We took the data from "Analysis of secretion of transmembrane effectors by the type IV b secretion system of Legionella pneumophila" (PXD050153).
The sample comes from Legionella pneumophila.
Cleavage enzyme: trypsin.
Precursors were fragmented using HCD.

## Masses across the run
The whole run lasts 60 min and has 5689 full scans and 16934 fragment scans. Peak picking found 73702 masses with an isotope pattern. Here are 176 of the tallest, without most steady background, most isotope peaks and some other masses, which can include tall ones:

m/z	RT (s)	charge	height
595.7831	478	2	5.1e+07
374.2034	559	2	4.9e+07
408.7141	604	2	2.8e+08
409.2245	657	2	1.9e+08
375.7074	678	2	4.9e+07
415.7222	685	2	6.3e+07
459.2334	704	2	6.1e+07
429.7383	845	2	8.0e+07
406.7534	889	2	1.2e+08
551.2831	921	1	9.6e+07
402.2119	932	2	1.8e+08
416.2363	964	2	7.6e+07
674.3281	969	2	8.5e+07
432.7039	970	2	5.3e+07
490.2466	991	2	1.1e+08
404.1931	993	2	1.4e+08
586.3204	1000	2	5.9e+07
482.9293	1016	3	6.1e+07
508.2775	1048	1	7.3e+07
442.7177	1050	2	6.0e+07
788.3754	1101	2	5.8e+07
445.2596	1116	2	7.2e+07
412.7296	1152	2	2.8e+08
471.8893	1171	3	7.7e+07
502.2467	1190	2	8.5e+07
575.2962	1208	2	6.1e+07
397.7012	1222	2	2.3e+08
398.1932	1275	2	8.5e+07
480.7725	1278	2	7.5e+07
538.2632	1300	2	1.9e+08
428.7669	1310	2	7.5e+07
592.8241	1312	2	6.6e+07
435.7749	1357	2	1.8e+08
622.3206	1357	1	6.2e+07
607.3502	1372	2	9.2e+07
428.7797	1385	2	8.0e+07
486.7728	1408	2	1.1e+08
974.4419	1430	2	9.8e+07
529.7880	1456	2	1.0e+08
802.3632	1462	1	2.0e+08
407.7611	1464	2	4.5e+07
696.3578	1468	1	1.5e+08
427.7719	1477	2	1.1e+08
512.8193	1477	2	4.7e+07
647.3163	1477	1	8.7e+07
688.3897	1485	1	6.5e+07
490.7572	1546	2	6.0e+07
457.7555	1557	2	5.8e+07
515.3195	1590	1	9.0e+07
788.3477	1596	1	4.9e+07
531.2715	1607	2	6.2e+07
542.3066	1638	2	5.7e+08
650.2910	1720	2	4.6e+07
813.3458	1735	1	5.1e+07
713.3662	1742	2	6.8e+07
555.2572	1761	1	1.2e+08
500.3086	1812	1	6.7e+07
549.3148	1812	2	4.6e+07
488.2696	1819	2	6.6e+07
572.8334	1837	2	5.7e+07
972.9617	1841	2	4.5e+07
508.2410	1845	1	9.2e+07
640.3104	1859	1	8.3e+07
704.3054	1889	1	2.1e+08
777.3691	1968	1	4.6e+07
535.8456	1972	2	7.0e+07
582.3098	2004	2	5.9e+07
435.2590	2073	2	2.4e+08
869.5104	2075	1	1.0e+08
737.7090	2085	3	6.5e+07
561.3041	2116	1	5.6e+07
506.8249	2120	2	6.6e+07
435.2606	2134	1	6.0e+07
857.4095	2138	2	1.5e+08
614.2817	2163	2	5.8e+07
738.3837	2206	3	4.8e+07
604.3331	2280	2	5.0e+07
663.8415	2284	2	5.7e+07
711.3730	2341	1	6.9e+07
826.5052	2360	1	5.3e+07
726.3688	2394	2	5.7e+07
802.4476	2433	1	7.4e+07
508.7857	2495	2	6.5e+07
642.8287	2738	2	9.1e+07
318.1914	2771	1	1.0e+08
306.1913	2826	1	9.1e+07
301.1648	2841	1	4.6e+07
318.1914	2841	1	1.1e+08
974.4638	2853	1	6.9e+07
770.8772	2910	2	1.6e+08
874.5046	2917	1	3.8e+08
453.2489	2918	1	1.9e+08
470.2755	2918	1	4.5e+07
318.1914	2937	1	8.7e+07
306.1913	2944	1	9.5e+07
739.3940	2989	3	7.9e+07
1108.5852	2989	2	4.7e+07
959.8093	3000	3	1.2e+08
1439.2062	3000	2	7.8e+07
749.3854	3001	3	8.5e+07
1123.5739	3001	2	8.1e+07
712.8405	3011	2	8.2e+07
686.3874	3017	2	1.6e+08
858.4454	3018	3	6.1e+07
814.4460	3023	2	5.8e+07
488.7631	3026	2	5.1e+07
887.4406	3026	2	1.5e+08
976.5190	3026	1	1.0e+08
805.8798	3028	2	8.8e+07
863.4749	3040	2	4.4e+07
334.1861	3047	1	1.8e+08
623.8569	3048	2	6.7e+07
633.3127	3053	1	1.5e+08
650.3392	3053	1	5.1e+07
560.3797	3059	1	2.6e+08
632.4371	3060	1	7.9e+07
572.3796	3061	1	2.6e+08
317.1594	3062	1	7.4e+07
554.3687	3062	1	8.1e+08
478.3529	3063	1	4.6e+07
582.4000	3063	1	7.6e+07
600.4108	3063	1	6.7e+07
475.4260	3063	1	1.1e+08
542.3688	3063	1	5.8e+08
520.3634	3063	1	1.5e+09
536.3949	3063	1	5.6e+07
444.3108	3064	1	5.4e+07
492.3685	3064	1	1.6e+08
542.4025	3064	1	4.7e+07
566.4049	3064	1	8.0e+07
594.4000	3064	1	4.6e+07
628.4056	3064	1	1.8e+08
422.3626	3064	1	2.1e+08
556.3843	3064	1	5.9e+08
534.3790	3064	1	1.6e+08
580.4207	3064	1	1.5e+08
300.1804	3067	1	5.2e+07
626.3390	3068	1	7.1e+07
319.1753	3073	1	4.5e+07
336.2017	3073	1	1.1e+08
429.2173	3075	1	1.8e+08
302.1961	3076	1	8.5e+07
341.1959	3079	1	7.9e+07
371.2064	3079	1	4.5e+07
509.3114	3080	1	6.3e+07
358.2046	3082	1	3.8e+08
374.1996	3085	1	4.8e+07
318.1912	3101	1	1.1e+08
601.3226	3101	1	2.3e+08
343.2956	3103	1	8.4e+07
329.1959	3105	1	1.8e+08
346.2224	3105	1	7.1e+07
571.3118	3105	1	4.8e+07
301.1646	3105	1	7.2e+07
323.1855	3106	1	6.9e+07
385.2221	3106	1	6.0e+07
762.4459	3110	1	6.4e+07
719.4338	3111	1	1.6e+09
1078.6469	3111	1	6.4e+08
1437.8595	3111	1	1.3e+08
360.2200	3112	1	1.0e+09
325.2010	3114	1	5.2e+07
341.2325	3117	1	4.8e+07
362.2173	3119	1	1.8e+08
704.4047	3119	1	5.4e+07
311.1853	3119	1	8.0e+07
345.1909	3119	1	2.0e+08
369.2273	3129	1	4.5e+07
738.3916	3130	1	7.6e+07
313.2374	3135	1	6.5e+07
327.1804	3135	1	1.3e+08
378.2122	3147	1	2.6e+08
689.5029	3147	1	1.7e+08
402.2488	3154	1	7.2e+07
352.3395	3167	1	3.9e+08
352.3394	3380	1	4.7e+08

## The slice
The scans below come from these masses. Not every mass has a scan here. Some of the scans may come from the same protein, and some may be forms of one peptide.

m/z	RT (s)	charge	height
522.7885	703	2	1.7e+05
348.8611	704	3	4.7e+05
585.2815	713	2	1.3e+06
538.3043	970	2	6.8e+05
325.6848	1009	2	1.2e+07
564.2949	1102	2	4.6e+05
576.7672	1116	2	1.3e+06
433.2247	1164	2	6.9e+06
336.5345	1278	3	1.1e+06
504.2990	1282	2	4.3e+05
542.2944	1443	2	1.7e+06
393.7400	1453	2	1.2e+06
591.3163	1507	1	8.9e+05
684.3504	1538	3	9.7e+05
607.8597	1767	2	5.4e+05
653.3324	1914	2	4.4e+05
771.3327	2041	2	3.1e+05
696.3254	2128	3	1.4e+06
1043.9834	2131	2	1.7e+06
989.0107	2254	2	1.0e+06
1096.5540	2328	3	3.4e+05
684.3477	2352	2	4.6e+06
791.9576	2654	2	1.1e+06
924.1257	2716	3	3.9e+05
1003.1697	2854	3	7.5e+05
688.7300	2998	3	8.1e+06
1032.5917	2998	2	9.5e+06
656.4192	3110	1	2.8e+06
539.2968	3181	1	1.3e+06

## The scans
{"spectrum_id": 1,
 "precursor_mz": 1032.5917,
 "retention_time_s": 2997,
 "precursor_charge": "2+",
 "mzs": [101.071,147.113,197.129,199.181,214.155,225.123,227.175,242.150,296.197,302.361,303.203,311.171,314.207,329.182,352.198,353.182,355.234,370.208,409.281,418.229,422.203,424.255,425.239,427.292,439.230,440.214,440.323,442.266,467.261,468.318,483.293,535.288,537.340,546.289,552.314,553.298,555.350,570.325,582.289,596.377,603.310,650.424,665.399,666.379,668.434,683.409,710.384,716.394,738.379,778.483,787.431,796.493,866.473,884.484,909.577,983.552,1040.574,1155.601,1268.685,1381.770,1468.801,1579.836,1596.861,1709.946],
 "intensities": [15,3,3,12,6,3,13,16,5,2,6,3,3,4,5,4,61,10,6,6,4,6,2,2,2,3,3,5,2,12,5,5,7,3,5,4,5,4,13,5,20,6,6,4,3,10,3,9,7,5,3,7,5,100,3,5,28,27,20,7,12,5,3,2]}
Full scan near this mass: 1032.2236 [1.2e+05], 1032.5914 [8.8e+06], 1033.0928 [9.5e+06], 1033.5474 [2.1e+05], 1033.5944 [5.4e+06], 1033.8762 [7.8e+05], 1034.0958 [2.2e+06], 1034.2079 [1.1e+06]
First choice: LIQIQSLIDGVPALGQDGVK - 99%
Source protein: Type IVB secretion system protein DotA (dotA, A0AAN5SZI3)
Fragment matches:
147.113 y1
303.203 y3
418.229 y4
546.289 y5
603.310 y6
716.394 y7
787.431 y8
884.484 y9
983.552 y10
1040.574 y11
1155.601 y12
1268.685 y13
1381.770 y14
1468.801 y15
1596.861 y16
1709.946 y17
227.175 b2
355.234 b3
468.318 b4
596.377 b5
683.409 b6
796.493 b7
909.577 b8
866.473 y9-H2O
1579.836 y16-NH3
665.399 b6-H2O
666.379 b6-NH3
778.483 b7-H2O
199.181 a2
440.323 a4
197.129 internal VP
214.155 internal IQ-CO
242.150 internal IQ
296.197 internal SLI-H2O
311.171 internal IQS-H2O
314.207 internal SLI
329.182 internal IQS
370.208 internal QIQ
442.266 internal IQSL
467.261 internal PALGQ
483.293 internal IQIQ
582.289 internal PALGQD
101.071 immonium Q

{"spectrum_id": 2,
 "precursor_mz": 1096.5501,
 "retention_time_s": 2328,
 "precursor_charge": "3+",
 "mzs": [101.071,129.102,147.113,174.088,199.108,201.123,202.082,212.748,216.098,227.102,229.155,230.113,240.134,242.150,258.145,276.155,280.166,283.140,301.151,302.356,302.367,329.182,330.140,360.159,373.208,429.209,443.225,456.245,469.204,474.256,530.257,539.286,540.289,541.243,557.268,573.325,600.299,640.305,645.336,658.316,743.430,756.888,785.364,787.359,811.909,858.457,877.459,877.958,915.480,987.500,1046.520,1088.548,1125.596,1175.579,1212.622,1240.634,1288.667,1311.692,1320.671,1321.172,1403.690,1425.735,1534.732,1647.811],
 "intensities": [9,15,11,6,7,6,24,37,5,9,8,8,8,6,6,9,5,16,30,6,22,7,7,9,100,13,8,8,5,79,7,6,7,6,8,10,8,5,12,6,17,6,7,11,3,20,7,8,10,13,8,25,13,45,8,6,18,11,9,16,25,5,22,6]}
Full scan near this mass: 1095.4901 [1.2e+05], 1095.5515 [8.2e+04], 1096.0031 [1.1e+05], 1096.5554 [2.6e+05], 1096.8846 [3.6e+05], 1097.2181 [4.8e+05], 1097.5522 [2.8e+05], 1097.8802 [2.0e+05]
First choice: NSVQTQEKPLSVNSQLMDLSTEDGLVTPEK - 99%
Source protein: NADH-quinone oxidoreductase subunit J (JBJ86_04405, A0AAN5PGL2)
Fragment matches:
147.113 y1
276.155 y2
373.208 y3
474.256 y4
573.325 y5
743.430 y7
858.457 y8
987.500 y9
1088.548 y10
1175.579 y11
1288.667 y12
1403.690 y13
1534.732 y14
1647.811 y15
202.082 b2
301.151 b3
429.209 b4
530.257 b5
658.316 b6
787.359 b7
1125.596 b10
1212.622 b11
1311.692 b12
1425.735 b13
756.888 b14^2+
877.459 b16^2+
129.102 y1-H2O
258.145 y2-H2O
456.245 y4-H2O
283.140 b3-H2O
640.305 b6-H2O
811.909 b15-H2O^2+
174.088 a2
199.108 internal TP
201.123 internal LS
216.098 internal SQ
227.102 internal PE
230.113 internal QT
242.150 internal QL
329.182 internal VQT
330.140 internal NSQ
360.159 internal LMD
443.225 internal NSQL
101.071 immonium Q
877.958 b16^2+ iso1

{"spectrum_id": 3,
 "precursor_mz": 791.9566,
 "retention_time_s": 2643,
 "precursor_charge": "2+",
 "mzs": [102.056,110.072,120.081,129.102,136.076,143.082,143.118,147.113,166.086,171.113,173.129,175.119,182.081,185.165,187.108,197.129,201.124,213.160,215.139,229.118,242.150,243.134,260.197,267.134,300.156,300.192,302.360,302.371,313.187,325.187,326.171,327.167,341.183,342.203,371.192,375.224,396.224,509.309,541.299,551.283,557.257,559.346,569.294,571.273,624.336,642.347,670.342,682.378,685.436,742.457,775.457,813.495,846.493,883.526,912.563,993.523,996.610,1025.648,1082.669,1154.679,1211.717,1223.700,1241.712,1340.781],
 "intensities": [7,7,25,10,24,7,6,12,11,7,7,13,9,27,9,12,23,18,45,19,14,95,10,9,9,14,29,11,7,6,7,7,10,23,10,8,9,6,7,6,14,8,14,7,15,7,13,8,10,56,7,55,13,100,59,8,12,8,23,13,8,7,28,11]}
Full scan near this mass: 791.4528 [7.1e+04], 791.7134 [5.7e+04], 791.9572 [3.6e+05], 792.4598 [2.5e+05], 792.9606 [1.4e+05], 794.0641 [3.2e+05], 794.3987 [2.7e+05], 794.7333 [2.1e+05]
First choice: IEVSGTIPNLAIDLK - 99%
Source protein: DUF490 domain-containing protein (JBJ86_07905, A0AAN5T1K8)
Fragment matches:
147.113 y1
260.197 y2
375.224 y3
559.346 y5
883.526 y8
996.610 y9
1154.679 y11
1241.712 y12
1340.781 y13
243.134 b2
342.203 b3
129.102 y1-H2O
1223.700 y12-H2O
569.294 b6-H2O
682.378 b7-H2O
215.139 a2
300.156 internal AID
325.187 internal IPN
396.224 internal PNLA
509.309 internal PNLAI
624.336 internal PNLAID
102.056 immonium E

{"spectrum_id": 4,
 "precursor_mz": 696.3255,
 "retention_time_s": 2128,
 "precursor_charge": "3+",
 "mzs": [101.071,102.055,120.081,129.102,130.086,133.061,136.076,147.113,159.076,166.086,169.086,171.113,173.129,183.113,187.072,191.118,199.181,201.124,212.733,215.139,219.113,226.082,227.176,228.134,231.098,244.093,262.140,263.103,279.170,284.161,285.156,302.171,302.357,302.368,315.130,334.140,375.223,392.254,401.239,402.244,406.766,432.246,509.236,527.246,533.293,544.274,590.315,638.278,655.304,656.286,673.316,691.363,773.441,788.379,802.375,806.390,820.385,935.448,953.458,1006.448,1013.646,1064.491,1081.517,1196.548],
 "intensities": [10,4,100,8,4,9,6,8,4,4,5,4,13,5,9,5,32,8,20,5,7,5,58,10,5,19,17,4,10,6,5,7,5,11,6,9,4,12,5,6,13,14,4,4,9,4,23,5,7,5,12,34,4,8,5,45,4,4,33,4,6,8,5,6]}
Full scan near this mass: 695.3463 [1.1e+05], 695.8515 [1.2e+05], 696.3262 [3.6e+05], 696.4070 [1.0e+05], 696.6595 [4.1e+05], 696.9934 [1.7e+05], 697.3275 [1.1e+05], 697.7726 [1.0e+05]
First choice: LNGSATEFADQFDTGTGLDK - 99%
Source protein: Type IVB secretion system protein DotA (dotA, A0AAN5SZI3)
Fragment matches:
147.113 y1
262.140 y2
375.223 y3
432.246 y4
533.293 y5
590.315 y6
691.363 y7
806.390 y8
953.458 y9
1081.517 y10
1196.548 y11
228.134 b2
285.156 b3
544.274 b6
673.316 b7
820.385 b8
1006.448 b10
129.102 y1-H2O
130.086 y1-NH3
788.379 y8-H2O
935.448 y9-H2O
1064.491 y10-NH3
527.246 b6-NH3
655.304 b7-H2O
656.286 b7-NH3
802.375 b8-H2O
159.076 internal SA
171.113 internal GL
187.072 internal AD
191.118 internal FA-CO
219.113 internal FA
231.098 internal TE
244.093 internal DQ
263.103 internal FD
315.130 internal ADQ
334.140 internal FAD
101.071 immonium Q
102.055 immonium E
120.081 immonium F

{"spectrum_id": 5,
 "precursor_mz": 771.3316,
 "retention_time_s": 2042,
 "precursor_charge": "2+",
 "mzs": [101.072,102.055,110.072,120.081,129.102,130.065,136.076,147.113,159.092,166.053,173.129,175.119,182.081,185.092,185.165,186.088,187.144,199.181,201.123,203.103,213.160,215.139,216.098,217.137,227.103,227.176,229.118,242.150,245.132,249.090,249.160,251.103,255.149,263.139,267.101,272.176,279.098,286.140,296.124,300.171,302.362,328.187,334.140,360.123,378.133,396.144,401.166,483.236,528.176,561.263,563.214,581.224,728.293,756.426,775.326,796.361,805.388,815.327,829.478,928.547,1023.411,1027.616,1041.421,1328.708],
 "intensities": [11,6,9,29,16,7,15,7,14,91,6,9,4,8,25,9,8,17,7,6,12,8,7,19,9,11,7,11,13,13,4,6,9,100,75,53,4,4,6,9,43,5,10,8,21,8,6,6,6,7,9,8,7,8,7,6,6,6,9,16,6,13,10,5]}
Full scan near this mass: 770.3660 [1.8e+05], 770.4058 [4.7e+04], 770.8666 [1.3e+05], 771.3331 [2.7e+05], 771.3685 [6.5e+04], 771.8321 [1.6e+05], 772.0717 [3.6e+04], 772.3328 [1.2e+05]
First choice: WIGGSPESFGQETM[+15.9949] - 99%
Source protein: Type IVB secretion system protein DotA (dotA, A0AAN5SZI3)
Fragment matches:
166.053 y1
267.101 y2
396.144 y3
581.224 y5
728.293 y6
815.327 y7
1041.421 y9
300.171 b2
203.103 y2-CH4SO
249.090 y2-H2O
378.133 y3-H2O
563.214 y5-H2O
1023.411 y9-H2O
483.236 b5-H2O
796.361 b8-H2O
272.176 a2
185.092 internal SP
186.088 internal GQ
227.103 internal PE
401.166 internal SPES
101.072 immonium Q
102.055 immonium E
120.081 immonium F
159.092 immonium W

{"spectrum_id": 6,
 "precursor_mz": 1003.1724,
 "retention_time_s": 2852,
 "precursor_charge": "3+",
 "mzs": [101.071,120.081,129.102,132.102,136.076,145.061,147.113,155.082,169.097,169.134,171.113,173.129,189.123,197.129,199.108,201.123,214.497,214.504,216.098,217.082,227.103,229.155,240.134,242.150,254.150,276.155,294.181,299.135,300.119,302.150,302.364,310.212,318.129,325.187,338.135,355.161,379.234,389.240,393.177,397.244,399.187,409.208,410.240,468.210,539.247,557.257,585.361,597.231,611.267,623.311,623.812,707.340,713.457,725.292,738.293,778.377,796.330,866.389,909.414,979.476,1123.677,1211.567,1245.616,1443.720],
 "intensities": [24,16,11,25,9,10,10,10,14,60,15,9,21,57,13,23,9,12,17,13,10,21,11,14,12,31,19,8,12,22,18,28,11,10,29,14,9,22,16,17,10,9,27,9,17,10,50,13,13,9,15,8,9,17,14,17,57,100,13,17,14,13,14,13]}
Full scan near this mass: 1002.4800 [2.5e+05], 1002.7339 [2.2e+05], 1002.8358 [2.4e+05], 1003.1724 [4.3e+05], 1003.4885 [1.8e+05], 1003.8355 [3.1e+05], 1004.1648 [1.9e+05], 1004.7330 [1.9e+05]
First choice: no peptide assigned

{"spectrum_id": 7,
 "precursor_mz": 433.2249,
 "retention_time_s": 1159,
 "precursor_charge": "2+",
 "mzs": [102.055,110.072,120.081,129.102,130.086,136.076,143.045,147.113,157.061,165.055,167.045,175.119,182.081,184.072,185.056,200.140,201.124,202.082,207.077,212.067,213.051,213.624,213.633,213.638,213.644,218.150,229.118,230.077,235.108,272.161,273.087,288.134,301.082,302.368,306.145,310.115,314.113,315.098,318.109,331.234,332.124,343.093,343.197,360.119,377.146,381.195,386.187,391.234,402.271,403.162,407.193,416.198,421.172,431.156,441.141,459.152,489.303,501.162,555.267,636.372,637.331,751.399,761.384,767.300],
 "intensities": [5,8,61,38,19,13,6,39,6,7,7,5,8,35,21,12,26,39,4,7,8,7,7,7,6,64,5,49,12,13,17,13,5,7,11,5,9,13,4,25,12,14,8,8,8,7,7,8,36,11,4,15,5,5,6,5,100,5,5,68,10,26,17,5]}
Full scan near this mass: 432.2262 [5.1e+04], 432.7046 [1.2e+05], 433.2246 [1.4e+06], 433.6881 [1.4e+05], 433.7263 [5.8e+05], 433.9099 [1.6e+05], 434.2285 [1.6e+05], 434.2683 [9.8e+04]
First choice: NDFSAIAK - 99%
Source protein: Type IVB secretion system protein DotA (dotA, A0AAN5SZI3)
Fragment matches:
147.113 y1
218.150 y2
331.234 y3
402.271 y4
489.303 y5
636.372 y6
751.399 y7
230.077 b2
377.146 b3
129.102 y1-H2O
130.086 y1-NH3
200.140 y2-H2O
201.124 y2-NH3
212.067 b2-H2O
213.051 b2-NH3
360.119 b3-NH3
202.082 a2
235.108 internal FS
272.161 internal SAI
288.134 internal FSA-H2O
306.145 internal FSA
343.197 internal SAIA
421.172 internal DFSA
120.081 immonium F

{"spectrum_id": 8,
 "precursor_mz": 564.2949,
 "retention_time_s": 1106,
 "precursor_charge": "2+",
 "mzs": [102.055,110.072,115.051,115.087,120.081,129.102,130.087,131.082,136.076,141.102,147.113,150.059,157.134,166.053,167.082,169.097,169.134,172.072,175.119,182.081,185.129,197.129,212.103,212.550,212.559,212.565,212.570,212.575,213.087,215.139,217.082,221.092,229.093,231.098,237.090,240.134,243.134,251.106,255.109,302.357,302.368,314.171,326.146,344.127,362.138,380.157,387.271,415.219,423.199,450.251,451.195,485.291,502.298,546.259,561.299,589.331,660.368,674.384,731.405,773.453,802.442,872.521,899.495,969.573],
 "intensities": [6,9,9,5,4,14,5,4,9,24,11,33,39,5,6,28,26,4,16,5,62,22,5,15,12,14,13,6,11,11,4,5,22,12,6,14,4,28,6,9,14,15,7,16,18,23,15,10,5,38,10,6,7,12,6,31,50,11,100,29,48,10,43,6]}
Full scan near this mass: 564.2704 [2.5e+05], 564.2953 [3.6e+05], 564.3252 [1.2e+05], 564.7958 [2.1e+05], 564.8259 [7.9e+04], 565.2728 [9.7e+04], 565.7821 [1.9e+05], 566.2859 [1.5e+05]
First choice: GGNPAAASDLVR - 99%
Source protein: Lgt1 glycosyltransferase domain-containing protein (JBJ86_03425, A0AAN5PF06)
Fragment matches:
175.119 y1
387.271 y3
502.298 y4
589.331 y5
660.368 y6
731.405 y7
802.442 y8
899.495 y9
450.251 y9^2+
115.051 b2
229.093 b3
326.146 b4
380.157 b5-NH3
451.195 b6-NH3
240.134 internal PAA
415.219 internal SDLV

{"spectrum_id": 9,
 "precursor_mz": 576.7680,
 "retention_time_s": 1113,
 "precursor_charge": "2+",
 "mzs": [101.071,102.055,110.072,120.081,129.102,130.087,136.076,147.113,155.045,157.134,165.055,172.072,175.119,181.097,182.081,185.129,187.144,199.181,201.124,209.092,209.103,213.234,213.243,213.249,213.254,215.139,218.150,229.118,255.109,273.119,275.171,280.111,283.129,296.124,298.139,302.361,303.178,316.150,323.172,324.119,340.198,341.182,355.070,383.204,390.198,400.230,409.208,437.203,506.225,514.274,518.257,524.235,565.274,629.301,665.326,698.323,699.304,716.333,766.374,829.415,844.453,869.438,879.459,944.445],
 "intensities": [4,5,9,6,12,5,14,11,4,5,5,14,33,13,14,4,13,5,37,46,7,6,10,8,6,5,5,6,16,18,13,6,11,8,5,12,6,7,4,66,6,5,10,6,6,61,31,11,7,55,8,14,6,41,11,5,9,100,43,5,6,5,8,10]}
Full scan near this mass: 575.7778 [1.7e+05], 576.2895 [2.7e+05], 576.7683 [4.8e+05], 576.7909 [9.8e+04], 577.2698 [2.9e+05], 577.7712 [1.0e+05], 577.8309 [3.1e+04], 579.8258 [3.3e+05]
First choice: [-17.0265]-QPDLSDNPQR - 99%
Source protein: Type IVB secretion system protein DotA (dotA, A0AAN5SZI3)
Fragment matches:
175.119 y1
303.178 y2
400.230 y3
514.274 y4
629.301 y5
716.333 y6
829.415 y7
944.445 y8
209.092 b2
324.119 b3
437.203 b4
524.235 b5
383.204 y3-NH3
698.323 y6-H2O
699.304 y6-NH3
506.225 b5-H2O
181.097 a2
296.124 a3
409.208 a4
201.124 internal LS
229.118 internal DL
298.139 internal DLS-H2O
316.150 internal DLS
101.071 immonium Q

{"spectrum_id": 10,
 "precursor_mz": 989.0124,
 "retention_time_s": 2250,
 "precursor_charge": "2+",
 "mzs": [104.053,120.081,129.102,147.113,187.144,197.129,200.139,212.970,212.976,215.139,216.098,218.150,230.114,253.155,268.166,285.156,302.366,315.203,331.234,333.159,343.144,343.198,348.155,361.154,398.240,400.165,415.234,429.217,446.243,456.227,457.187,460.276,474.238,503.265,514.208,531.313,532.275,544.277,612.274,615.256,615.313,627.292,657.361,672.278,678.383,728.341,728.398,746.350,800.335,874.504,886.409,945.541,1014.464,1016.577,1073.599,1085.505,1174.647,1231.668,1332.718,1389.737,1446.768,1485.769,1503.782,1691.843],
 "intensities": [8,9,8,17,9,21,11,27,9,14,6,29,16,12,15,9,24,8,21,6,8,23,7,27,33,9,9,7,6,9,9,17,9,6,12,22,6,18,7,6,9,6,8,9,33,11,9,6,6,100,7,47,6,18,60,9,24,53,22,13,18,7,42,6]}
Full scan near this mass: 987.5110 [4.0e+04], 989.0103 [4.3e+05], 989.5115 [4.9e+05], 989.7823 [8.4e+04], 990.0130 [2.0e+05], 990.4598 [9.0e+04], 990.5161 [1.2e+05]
First choice: not identified

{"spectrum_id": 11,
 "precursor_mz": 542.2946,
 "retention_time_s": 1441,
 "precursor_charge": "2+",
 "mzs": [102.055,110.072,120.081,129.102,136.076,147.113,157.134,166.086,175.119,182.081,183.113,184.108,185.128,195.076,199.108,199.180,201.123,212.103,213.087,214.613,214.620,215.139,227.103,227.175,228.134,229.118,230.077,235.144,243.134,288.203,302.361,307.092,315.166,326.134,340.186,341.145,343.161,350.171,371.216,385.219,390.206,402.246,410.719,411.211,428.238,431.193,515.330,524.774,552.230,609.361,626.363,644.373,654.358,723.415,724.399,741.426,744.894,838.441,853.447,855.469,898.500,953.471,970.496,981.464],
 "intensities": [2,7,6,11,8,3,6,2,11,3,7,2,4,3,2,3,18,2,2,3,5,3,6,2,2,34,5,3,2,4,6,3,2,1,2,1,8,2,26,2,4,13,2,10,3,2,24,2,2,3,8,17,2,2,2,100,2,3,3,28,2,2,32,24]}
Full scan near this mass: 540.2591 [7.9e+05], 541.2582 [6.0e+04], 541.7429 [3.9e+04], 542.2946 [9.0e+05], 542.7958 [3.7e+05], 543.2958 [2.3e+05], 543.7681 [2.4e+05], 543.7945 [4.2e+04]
First choice: IDNPEINLR - 99%
Source protein: DUF490 domain-containing protein (JBJ86_07905, A0AAN5T1K8)
Fragment matches:
175.119 y1
288.203 y2
402.246 y3
515.330 y4
644.373 y5
741.426 y6
371.216 y6^2+
855.469 y7
428.238 y7^2+
970.496 y8
229.118 b2
343.161 b3
385.219 y3-NH3
626.363 y5-H2O
723.415 y6-H2O
724.399 y6-NH3
838.441 y7-NH3
953.471 y8-NH3
326.134 b3-NH3
552.230 b5-NH3
201.123 a2
315.166 a3
184.108 internal NP-CO
199.108 internal PE-CO
212.103 internal NP
215.139 internal EI-CO
227.103 internal PE
228.134 internal IN
230.077 internal DN
243.134 internal EI
340.186 internal PEI
341.145 internal NPE
102.055 immonium E

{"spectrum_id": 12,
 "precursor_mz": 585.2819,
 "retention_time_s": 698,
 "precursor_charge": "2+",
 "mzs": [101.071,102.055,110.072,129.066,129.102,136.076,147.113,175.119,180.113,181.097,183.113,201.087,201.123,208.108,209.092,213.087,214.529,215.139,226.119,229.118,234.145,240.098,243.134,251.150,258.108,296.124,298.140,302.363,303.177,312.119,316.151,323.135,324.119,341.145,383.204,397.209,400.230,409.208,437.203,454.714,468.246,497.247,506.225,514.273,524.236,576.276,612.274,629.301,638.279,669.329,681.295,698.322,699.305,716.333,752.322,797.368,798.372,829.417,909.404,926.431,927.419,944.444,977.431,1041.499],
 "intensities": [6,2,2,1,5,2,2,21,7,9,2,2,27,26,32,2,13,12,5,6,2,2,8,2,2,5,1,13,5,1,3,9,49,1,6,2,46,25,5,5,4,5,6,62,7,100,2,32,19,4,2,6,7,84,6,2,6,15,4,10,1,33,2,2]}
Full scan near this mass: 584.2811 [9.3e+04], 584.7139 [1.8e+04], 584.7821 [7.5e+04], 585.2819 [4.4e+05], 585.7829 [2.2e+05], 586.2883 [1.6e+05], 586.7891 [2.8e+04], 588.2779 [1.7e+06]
Compared with scan 9, this peptide measures about 17.03 Da heavier. Shared peaks include scan 9's y1, y2, y3, y4, y5, y6, y7 and y8. Moved by the same mass: that scan's b2 to 226.119, b3 to 341.145.
First choice: QPDLSDNPQR - 99%
Source protein: Type IVB secretion system protein DotA (dotA, A0AAN5SZI3)
Fragment matches:
175.119 y1
303.177 y2
400.230 y3
514.273 y4
629.301 y5
716.333 y6
829.417 y7
944.444 y8
1041.499 y9
226.119 b2
341.145 b3
383.204 y3-NH3
497.247 y4-NH3
612.274 y5-NH3
698.322 y6-H2O
699.305 y6-NH3
926.431 y8-H2O
927.419 y8-NH3
208.108 b2-H2O
209.092 b2-NH3
323.135 b3-H2O
324.119 b3-NH3
437.203 b4-NH3
524.236 b5-NH3
638.279 b6-H2O
752.322 b7-H2O
977.431 b9-H2O
101.071 a1
576.276 precursor-H2O^2+
183.113 internal LS-H2O
201.123 internal LS
213.087 internal PD
229.118 internal DL
298.140 internal DLS-H2O
316.151 internal DLS

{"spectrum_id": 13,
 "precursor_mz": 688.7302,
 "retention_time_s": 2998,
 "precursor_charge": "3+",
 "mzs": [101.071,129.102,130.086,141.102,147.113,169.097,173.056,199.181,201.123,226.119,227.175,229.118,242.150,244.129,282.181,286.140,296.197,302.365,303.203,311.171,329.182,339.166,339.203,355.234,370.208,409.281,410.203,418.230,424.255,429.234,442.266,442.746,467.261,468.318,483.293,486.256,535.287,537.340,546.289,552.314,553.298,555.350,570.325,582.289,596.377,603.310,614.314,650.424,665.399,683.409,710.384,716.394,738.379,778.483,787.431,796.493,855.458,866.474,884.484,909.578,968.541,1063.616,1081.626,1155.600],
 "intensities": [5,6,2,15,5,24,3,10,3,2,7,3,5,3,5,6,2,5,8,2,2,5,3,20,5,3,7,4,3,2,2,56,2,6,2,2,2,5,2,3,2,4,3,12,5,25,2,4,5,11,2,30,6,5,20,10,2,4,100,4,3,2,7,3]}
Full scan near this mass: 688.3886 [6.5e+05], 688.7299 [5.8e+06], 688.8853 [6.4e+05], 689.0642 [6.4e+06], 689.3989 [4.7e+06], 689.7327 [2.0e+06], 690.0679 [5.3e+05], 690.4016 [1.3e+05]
Same neutral mass as scan 1, in a different charge state and at about the same time. Recurring here: that scan's y3, y4, y5, y6, y7, y8, y9 and y12.
First choice: LIQIQSLIDGVPALGQDGVK - 99%
Source protein: Type IVB secretion system protein DotA (dotA, A0AAN5SZI3)
Fragment matches:
147.113 y1
303.203 y3
418.230 y4
546.289 y5
603.310 y6
716.394 y7
787.431 y8
884.484 y9
442.746 y9^2+
1155.600 y12
227.175 b2
355.234 b3
468.318 b4
596.377 b5
683.409 b6
796.493 b7
909.578 b8
1081.626 b10
129.102 y1-H2O
130.086 y1-NH3
866.474 y9-H2O
665.399 b6-H2O
778.483 b7-H2O
1063.616 b10-H2O
199.181 a2
141.102 internal PA-CO
169.097 internal PA
173.056 internal DG
201.123 internal SL
229.118 internal ID
242.150 internal IQ
282.181 internal PAL
286.140 internal IDG
311.171 internal IQS-H2O
329.182 internal IQS
339.203 internal PALG
370.208 internal QIQ
429.234 internal SLID
442.266 internal IQSL
467.261 internal PALGQ
483.293 internal IQIQ
582.289 internal PALGQD
101.071 immonium Q

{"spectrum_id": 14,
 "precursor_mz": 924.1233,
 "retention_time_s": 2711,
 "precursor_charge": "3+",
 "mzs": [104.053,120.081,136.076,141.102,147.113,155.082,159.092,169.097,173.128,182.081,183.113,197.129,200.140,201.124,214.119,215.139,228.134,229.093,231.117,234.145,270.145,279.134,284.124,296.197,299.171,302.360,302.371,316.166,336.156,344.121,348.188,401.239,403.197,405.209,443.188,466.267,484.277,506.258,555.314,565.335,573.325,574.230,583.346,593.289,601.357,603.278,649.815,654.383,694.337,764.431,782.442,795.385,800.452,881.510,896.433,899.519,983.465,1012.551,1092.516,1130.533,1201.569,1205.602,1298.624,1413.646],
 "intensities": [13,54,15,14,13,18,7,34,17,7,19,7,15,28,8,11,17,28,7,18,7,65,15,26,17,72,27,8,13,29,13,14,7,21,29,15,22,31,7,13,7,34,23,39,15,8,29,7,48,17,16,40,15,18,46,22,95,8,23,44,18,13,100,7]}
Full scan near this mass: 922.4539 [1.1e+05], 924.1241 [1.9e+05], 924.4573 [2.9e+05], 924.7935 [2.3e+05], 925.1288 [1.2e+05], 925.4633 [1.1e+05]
First choice: VTLSTVAQVMVNNDPAFSTTTSTGNSK - 99%
Source protein: Type IVB secretion system protein DotA (dotA, A0AAN5SZI3)
Fragment matches:
147.113 y1
234.145 y2
348.188 y3
405.209 y4
506.258 y5
593.289 y6
694.337 y7
795.385 y8
896.433 y9
983.465 y10
1130.533 y11
1201.569 y12
1298.624 y13
649.815 y13^2+
1413.646 y14
201.124 b2
401.239 b4
601.357 b6
800.452 b8
899.519 b9
183.113 b2-H2O
296.197 b3-H2O
484.277 b5-H2O
583.346 b6-H2O
654.383 b7-H2O
782.442 b8-H2O
881.510 b9-H2O
1012.551 b10-H2O
173.128 a2
141.102 internal PA-CO
169.097 internal PA
197.129 internal TL-H2O
200.140 internal QV-CO
214.119 internal VN
215.139 internal TL
228.134 internal QV
229.093 internal NN
231.117 internal VM
284.124 internal DPA
299.171 internal VAQ
316.166 internal PAF
336.156 internal FST
344.121 internal NND
403.197 internal PAFS
443.188 internal VNND
104.053 immonium M
120.081 immonium F

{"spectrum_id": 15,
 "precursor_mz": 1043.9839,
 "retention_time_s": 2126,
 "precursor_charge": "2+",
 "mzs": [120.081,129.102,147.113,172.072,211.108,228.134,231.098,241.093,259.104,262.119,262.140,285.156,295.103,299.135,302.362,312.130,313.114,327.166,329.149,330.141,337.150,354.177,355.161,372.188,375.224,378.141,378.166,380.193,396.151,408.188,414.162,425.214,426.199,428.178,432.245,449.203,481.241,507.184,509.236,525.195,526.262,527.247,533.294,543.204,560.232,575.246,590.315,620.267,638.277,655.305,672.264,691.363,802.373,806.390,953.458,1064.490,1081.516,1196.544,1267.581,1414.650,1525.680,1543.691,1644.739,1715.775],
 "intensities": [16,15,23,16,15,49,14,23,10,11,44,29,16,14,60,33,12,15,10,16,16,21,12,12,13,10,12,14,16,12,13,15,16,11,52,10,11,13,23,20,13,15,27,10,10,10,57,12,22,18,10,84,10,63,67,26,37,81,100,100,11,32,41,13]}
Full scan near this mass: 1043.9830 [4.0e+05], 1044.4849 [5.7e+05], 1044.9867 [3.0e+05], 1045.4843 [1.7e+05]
The same neutral mass as scan 4, in a different charge state and at about the same time. Recurring here: that scan's y4, y5, y6, y7, y8, y9, y10 and y11.
First choice: LNGSATEFADQFDTGTGLDK - 99%
Source protein: Type IVB secretion system protein DotA (dotA, A0AAN5SZI3)
Fragment matches:
147.113 y1
262.140 y2
375.224 y3
432.245 y4
533.294 y5
590.315 y6
691.363 y7
806.390 y8
953.458 y9
1081.516 y10
1196.544 y11
1267.581 y12
1414.650 y13
1543.691 y14
1644.739 y15
1715.775 y16
228.134 b2
285.156 b3
372.188 b4
129.102 y1-H2O
1064.490 y10-NH3
1525.680 y14-H2O
211.108 b2-NH3
354.177 b4-H2O
355.161 b4-NH3
425.214 b5-H2O
426.199 b5-NH3
526.262 b6-H2O
527.247 b6-NH3
655.305 b7-H2O
802.373 b8-H2O
172.072 internal NG
231.098 internal TE
241.093 internal NGS-H2O
259.104 internal NGS
330.141 internal NGSA
378.166 internal TEF
449.203 internal ATEF
120.081 immonium F

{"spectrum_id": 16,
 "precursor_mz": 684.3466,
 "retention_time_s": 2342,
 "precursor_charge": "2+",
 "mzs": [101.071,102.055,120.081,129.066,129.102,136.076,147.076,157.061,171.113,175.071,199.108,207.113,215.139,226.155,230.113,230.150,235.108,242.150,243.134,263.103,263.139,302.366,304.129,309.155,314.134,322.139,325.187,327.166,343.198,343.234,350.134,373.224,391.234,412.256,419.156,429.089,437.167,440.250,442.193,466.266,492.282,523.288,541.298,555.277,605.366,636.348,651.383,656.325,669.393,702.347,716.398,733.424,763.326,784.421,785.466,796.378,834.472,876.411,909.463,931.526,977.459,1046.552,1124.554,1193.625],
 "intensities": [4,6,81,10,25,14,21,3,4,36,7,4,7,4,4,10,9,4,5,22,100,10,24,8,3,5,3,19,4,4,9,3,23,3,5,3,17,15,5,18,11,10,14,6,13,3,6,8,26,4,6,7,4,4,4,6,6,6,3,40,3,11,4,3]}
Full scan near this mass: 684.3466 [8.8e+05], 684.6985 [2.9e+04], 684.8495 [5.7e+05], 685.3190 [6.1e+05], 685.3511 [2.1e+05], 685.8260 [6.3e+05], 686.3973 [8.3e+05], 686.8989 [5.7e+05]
First choice: SSFDPTQLTKPF - 99%
Source protein: Type IVB secretion system protein DotA (dotA, A0AAN5SZI3)
Fragment matches:
263.139 y2
391.234 y3
492.282 y4
605.366 y5
733.424 y6
834.472 y7
931.526 y8
466.266 y8^2+
1046.552 y9
1193.625 y10
175.071 b2
322.139 b3
437.167 b4
763.326 b7
876.411 b8
977.459 b9
373.224 y3-H2O
716.398 y6-NH3
157.061 b2-H2O
304.129 b3-H2O
419.156 b4-H2O
147.076 a2
171.113 internal PT-CO
199.108 internal PT
207.113 internal SF-CO
215.139 internal LT
226.155 internal KP
230.113 internal TQ
230.150 internal TK
235.108 internal SF
242.150 internal QL
263.103 internal FD
309.155 internal PTQ-H2O
314.134 internal DPT
325.187 internal TQL-H2O
327.166 internal PTQ
343.198 internal TQL
343.234 internal LTK
350.134 internal SFD
440.250 internal PTQL
442.193 internal DPTQ
541.298 internal PTQLT
669.393 internal PTQLTK
101.071 immonium Q
120.081 immonium F

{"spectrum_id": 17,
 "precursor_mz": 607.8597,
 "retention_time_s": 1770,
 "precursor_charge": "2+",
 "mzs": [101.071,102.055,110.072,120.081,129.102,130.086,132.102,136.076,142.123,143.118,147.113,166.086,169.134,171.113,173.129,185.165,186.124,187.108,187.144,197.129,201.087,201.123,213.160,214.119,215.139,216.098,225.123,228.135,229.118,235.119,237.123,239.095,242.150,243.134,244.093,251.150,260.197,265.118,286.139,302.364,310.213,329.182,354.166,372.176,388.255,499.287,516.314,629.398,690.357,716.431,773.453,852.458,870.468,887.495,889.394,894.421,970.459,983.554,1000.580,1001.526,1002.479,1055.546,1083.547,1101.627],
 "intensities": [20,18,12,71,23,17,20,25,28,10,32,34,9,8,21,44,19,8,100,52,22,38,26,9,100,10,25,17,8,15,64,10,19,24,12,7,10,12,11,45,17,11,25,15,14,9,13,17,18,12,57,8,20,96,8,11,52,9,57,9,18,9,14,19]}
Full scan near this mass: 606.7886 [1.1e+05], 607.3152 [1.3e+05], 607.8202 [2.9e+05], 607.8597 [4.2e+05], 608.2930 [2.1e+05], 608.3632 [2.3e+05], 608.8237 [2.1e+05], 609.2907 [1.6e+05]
First choice: ITINGSLQQLK - 99%
Source protein: DUF490 domain-containing protein (JBJ86_07905, A0AAN5T1K8)
Fragment matches:
147.113 y1
260.197 y2
388.255 y3
516.314 y4
629.398 y5
716.431 y6
773.453 y7
887.495 y8
1000.580 y9
1101.627 y10
215.139 b2
499.287 b5
129.102 y1-H2O
130.086 y1-NH3
870.468 y8-NH3
983.554 y9-NH3
197.129 b2-H2O
310.213 b3-H2O
187.144 a2
173.129 internal SL-CO
201.123 internal SL
228.135 internal IN
242.150 internal LQ
329.182 internal TIN
101.071 immonium Q

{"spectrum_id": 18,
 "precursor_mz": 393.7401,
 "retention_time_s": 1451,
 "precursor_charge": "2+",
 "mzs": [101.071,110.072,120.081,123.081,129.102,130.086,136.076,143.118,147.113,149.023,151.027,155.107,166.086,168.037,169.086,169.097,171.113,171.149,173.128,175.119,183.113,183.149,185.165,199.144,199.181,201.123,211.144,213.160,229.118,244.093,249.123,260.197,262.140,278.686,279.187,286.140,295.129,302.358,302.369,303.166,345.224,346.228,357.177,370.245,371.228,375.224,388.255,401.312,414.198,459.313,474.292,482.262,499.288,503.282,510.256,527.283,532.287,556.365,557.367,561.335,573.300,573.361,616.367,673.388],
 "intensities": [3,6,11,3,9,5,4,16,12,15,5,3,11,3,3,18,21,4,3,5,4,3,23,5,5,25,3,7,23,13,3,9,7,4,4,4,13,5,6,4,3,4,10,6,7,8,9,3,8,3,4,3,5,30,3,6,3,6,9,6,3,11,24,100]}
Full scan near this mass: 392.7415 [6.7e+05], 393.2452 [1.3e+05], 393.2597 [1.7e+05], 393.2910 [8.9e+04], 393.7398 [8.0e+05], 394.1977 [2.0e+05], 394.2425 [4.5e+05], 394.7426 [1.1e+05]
First choice: LGIDQLK - 99%
Source protein: DUF490 domain-containing protein (JBJ86_07905, A0AAN5T1K8)
Fragment matches:
147.113 y1
260.197 y2
388.255 y3
503.282 y4
616.367 y5
673.388 y6
171.113 b2
527.283 b5
129.102 y1-H2O
130.086 y1-NH3
370.245 y3-H2O
371.228 y3-NH3
510.256 b5-NH3
143.118 a2
499.288 a5
201.123 internal ID-CO
229.118 internal ID
244.093 internal DQ
286.140 internal GID
357.177 internal IDQ
414.198 internal GIDQ
101.071 immonium Q

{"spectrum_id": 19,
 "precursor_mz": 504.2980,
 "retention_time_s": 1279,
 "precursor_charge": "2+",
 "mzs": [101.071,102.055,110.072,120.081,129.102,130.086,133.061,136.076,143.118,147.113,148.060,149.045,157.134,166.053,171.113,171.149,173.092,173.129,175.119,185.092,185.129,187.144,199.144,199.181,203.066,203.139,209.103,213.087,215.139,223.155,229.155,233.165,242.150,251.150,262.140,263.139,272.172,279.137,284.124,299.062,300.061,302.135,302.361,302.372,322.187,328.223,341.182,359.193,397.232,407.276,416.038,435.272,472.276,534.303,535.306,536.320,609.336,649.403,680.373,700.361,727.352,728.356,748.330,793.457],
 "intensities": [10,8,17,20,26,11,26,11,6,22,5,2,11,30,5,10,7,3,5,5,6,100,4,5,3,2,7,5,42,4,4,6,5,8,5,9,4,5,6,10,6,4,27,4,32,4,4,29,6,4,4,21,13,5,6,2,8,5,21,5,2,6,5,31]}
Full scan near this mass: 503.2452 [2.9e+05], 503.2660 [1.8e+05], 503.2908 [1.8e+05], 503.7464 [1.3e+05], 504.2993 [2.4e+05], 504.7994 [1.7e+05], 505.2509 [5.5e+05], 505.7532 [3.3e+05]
First choice: TLIAHLPDK - 99%
Source protein: Type IVB secretion system protein DotA (dotA, A0AAN5SZI3)
Fragment matches:
147.113 y1
262.140 y2
359.193 y3
472.276 y4
609.336 y5
680.373 y6
793.457 y7
397.232 y7^2+
215.139 b2
328.223 b3
536.320 b5
649.403 b6
129.102 y1-H2O
130.086 y1-NH3
341.182 y3-H2O
187.144 a2
157.134 internal IA-CO
185.092 internal PD-CO
185.129 internal IA
209.103 internal AH
213.087 internal PD
223.155 internal HL-CO
251.150 internal HL
322.187 internal IAH
435.272 internal LIAH
110.072 immonium H

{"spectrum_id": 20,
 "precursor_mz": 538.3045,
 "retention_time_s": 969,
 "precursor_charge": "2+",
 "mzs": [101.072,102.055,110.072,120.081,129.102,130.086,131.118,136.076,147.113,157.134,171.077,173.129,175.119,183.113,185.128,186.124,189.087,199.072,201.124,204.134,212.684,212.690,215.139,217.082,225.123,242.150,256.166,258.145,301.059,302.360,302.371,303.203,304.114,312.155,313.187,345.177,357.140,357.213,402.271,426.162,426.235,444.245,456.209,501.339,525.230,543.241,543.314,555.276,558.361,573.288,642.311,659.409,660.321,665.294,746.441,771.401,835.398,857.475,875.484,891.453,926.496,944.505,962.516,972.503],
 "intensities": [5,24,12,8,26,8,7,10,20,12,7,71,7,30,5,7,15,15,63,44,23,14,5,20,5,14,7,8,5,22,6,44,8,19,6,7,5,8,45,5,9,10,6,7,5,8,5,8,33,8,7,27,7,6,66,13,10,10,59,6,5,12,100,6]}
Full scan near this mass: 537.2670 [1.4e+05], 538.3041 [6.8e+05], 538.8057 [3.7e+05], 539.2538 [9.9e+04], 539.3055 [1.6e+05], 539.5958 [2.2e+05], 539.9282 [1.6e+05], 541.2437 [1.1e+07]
First choice: ISESTGVVVGK - 99%
Source protein: DUF490 domain-containing protein (JBJ86_07905, A0AAN5T1K8)
Fragment matches:
147.113 y1
204.134 y2
303.203 y3
402.271 y4
501.339 y5
558.361 y6
659.409 y7
746.441 y8
875.484 y9
962.516 y10
201.124 b2
129.102 y1-H2O
130.086 y1-NH3
186.124 y2-H2O
857.475 y9-H2O
944.505 y10-H2O
183.113 b2-H2O
312.155 b3-H2O
173.129 a2
171.077 internal ST-H2O
189.087 internal ST
199.072 internal SE-H2O
217.082 internal SE
256.166 internal GVV
258.145 internal TGV
304.114 internal SES
345.177 internal STGV
357.213 internal TGVV
102.055 immonium E

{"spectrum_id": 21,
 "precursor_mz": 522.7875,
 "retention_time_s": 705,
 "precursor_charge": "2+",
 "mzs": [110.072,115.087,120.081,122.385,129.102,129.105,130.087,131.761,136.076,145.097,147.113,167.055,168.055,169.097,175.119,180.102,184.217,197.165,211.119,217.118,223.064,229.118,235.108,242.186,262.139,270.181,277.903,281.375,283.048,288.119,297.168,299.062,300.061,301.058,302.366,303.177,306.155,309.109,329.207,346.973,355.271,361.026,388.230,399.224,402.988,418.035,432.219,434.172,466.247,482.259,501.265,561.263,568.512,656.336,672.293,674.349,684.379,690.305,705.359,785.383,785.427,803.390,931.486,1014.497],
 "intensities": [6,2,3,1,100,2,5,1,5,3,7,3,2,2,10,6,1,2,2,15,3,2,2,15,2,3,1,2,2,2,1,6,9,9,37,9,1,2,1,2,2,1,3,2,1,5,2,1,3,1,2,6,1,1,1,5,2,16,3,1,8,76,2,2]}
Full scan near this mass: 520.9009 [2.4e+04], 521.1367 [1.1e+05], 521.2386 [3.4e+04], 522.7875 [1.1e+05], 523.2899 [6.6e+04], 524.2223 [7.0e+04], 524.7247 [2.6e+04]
First choice: IKLEEEQR - 99%
Source protein: Lgt1 glycosyltransferase domain-containing protein (JBJ86_03425, A0AAN5PF06)
Fragment matches:
175.119 y1
303.177 y2
432.219 y3
561.263 y4
690.305 y5
803.390 y6
931.486 y7
466.247 y7^2+
242.186 b2
355.271 b3
672.293 y5-H2O
785.383 y6-H2O

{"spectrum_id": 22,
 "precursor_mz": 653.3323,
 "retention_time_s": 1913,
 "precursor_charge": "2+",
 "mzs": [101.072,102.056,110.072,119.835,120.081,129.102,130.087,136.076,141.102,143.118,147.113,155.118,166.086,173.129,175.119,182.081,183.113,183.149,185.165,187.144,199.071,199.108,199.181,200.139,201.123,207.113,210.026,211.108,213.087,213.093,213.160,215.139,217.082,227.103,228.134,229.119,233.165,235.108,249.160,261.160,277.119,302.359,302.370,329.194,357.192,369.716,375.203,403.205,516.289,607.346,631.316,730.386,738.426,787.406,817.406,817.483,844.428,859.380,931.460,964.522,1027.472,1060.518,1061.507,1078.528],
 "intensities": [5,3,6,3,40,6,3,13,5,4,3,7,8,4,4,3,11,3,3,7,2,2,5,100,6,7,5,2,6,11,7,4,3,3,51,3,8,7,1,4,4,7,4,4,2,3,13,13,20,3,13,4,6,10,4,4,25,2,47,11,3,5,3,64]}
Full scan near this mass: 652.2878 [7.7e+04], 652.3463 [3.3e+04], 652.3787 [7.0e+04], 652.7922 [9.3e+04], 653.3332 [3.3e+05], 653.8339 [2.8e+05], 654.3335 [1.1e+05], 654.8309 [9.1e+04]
First choice: NIFSGGVDIGGNR - 99%
Source protein: DUF490 domain-containing protein (JBJ86_07905, A0AAN5T1K8)
Fragment matches:
175.119 y1
403.205 y4
516.289 y5
631.316 y6
730.386 y7
787.406 y8
844.428 y9
931.460 y10
1078.528 y11
228.134 b2
375.203 b3
1060.518 y11-H2O
1061.507 y11-NH3
211.108 b2-NH3
357.192 b3-H2O
200.139 a2
201.123 internal DI-CO
207.113 internal FS-CO
229.119 internal DI
233.165 internal IF-CO
235.108 internal FS
261.160 internal IF
120.081 immonium F

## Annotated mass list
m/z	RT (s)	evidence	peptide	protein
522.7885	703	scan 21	IKLEEEQR	Lgt1 glycosyltransferase domain-containing protein (A0AAN5PF06)
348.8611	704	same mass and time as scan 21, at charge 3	IKLEEEQR	Lgt1 glycosyltransferase domain-containing protein (A0AAN5PF06)
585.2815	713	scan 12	QPDLSDNPQR	dotA
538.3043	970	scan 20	ISESTGVVVGK	DUF490 domain-containing protein (A0AAN5T1K8)
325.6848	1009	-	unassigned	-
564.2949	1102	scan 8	GGNPAAASDLVR	Lgt1 glycosyltransferase domain-containing protein (A0AAN5PF06)
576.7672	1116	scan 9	[-17.0265]-QPDLSDNPQR	dotA
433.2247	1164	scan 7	NDFSAIAK	dotA
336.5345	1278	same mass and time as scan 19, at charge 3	TLIAHLPDK	dotA
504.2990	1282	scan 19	TLIAHLPDK	dotA
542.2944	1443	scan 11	IDNPEINLR	DUF490 domain-containing protein (A0AAN5T1K8)
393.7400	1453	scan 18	LGIDQLK	DUF490 domain-containing protein (A0AAN5T1K8)
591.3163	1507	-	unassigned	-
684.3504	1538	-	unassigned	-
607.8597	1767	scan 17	ITINGSLQQLK	DUF490 domain-containing protein (A0AAN5T1K8)
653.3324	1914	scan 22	NIFSGGVDIGGNR	DUF490 domain-containing protein (A0AAN5T1K8)
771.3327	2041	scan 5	WIGGSPESFGQETM[+15.9949]	dotA
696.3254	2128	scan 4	LNGSATEFADQFDTGTGLDK	dotA
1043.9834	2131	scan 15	LNGSATEFADQFDTGTGLDK	dotA
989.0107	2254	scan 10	unassigned	-
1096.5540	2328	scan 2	NSVQTQEKPLSVNSQLMDLSTEDGLVTPEK	NADH-quinone oxidoreductase subunit J (A0AAN5PGL2)
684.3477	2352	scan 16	SSFDPTQLTKPF	dotA
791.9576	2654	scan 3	IEVSGTIPNLAIDLK	DUF490 domain-containing protein (A0AAN5T1K8)
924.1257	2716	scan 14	VTLSTVAQVMVNNDPAFSTTTSTGNSK	dotA
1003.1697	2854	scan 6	unassigned	-
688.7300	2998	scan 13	LIQIQSLIDGVPALGQDGVK	dotA
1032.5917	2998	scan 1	LIQIQSLIDGVPALGQDGVK	dotA
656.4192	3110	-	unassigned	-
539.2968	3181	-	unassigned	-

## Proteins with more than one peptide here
- Scans 1, 4, 5, 7, 9, 12, 13, 14, 15, 16 and 19: 8 peptides of Type IVB secretion system protein DotA (dotA, A0AAN5SZI3). These scans cover residues 341-375, 474-505, 527-556, 931-939 and 943-956 of its 1048 residues.
- Scans 3, 11, 17, 18, 20 and 22: 6 peptides of DUF490 domain-containing protein (JBJ86_07905, A0AAN5T1K8). These scans cover residues 173-185, 200-210, 238-252, 255-261, 637-645 and 773-783 of its 846 residues.
- Scans 8 and 21: 2 peptides of Lgt1 glycosyltransferase domain-containing protein (JBJ86_03425, A0AAN5PF06). These scans cover residues 324-335 and 650-657 of its 865 residues.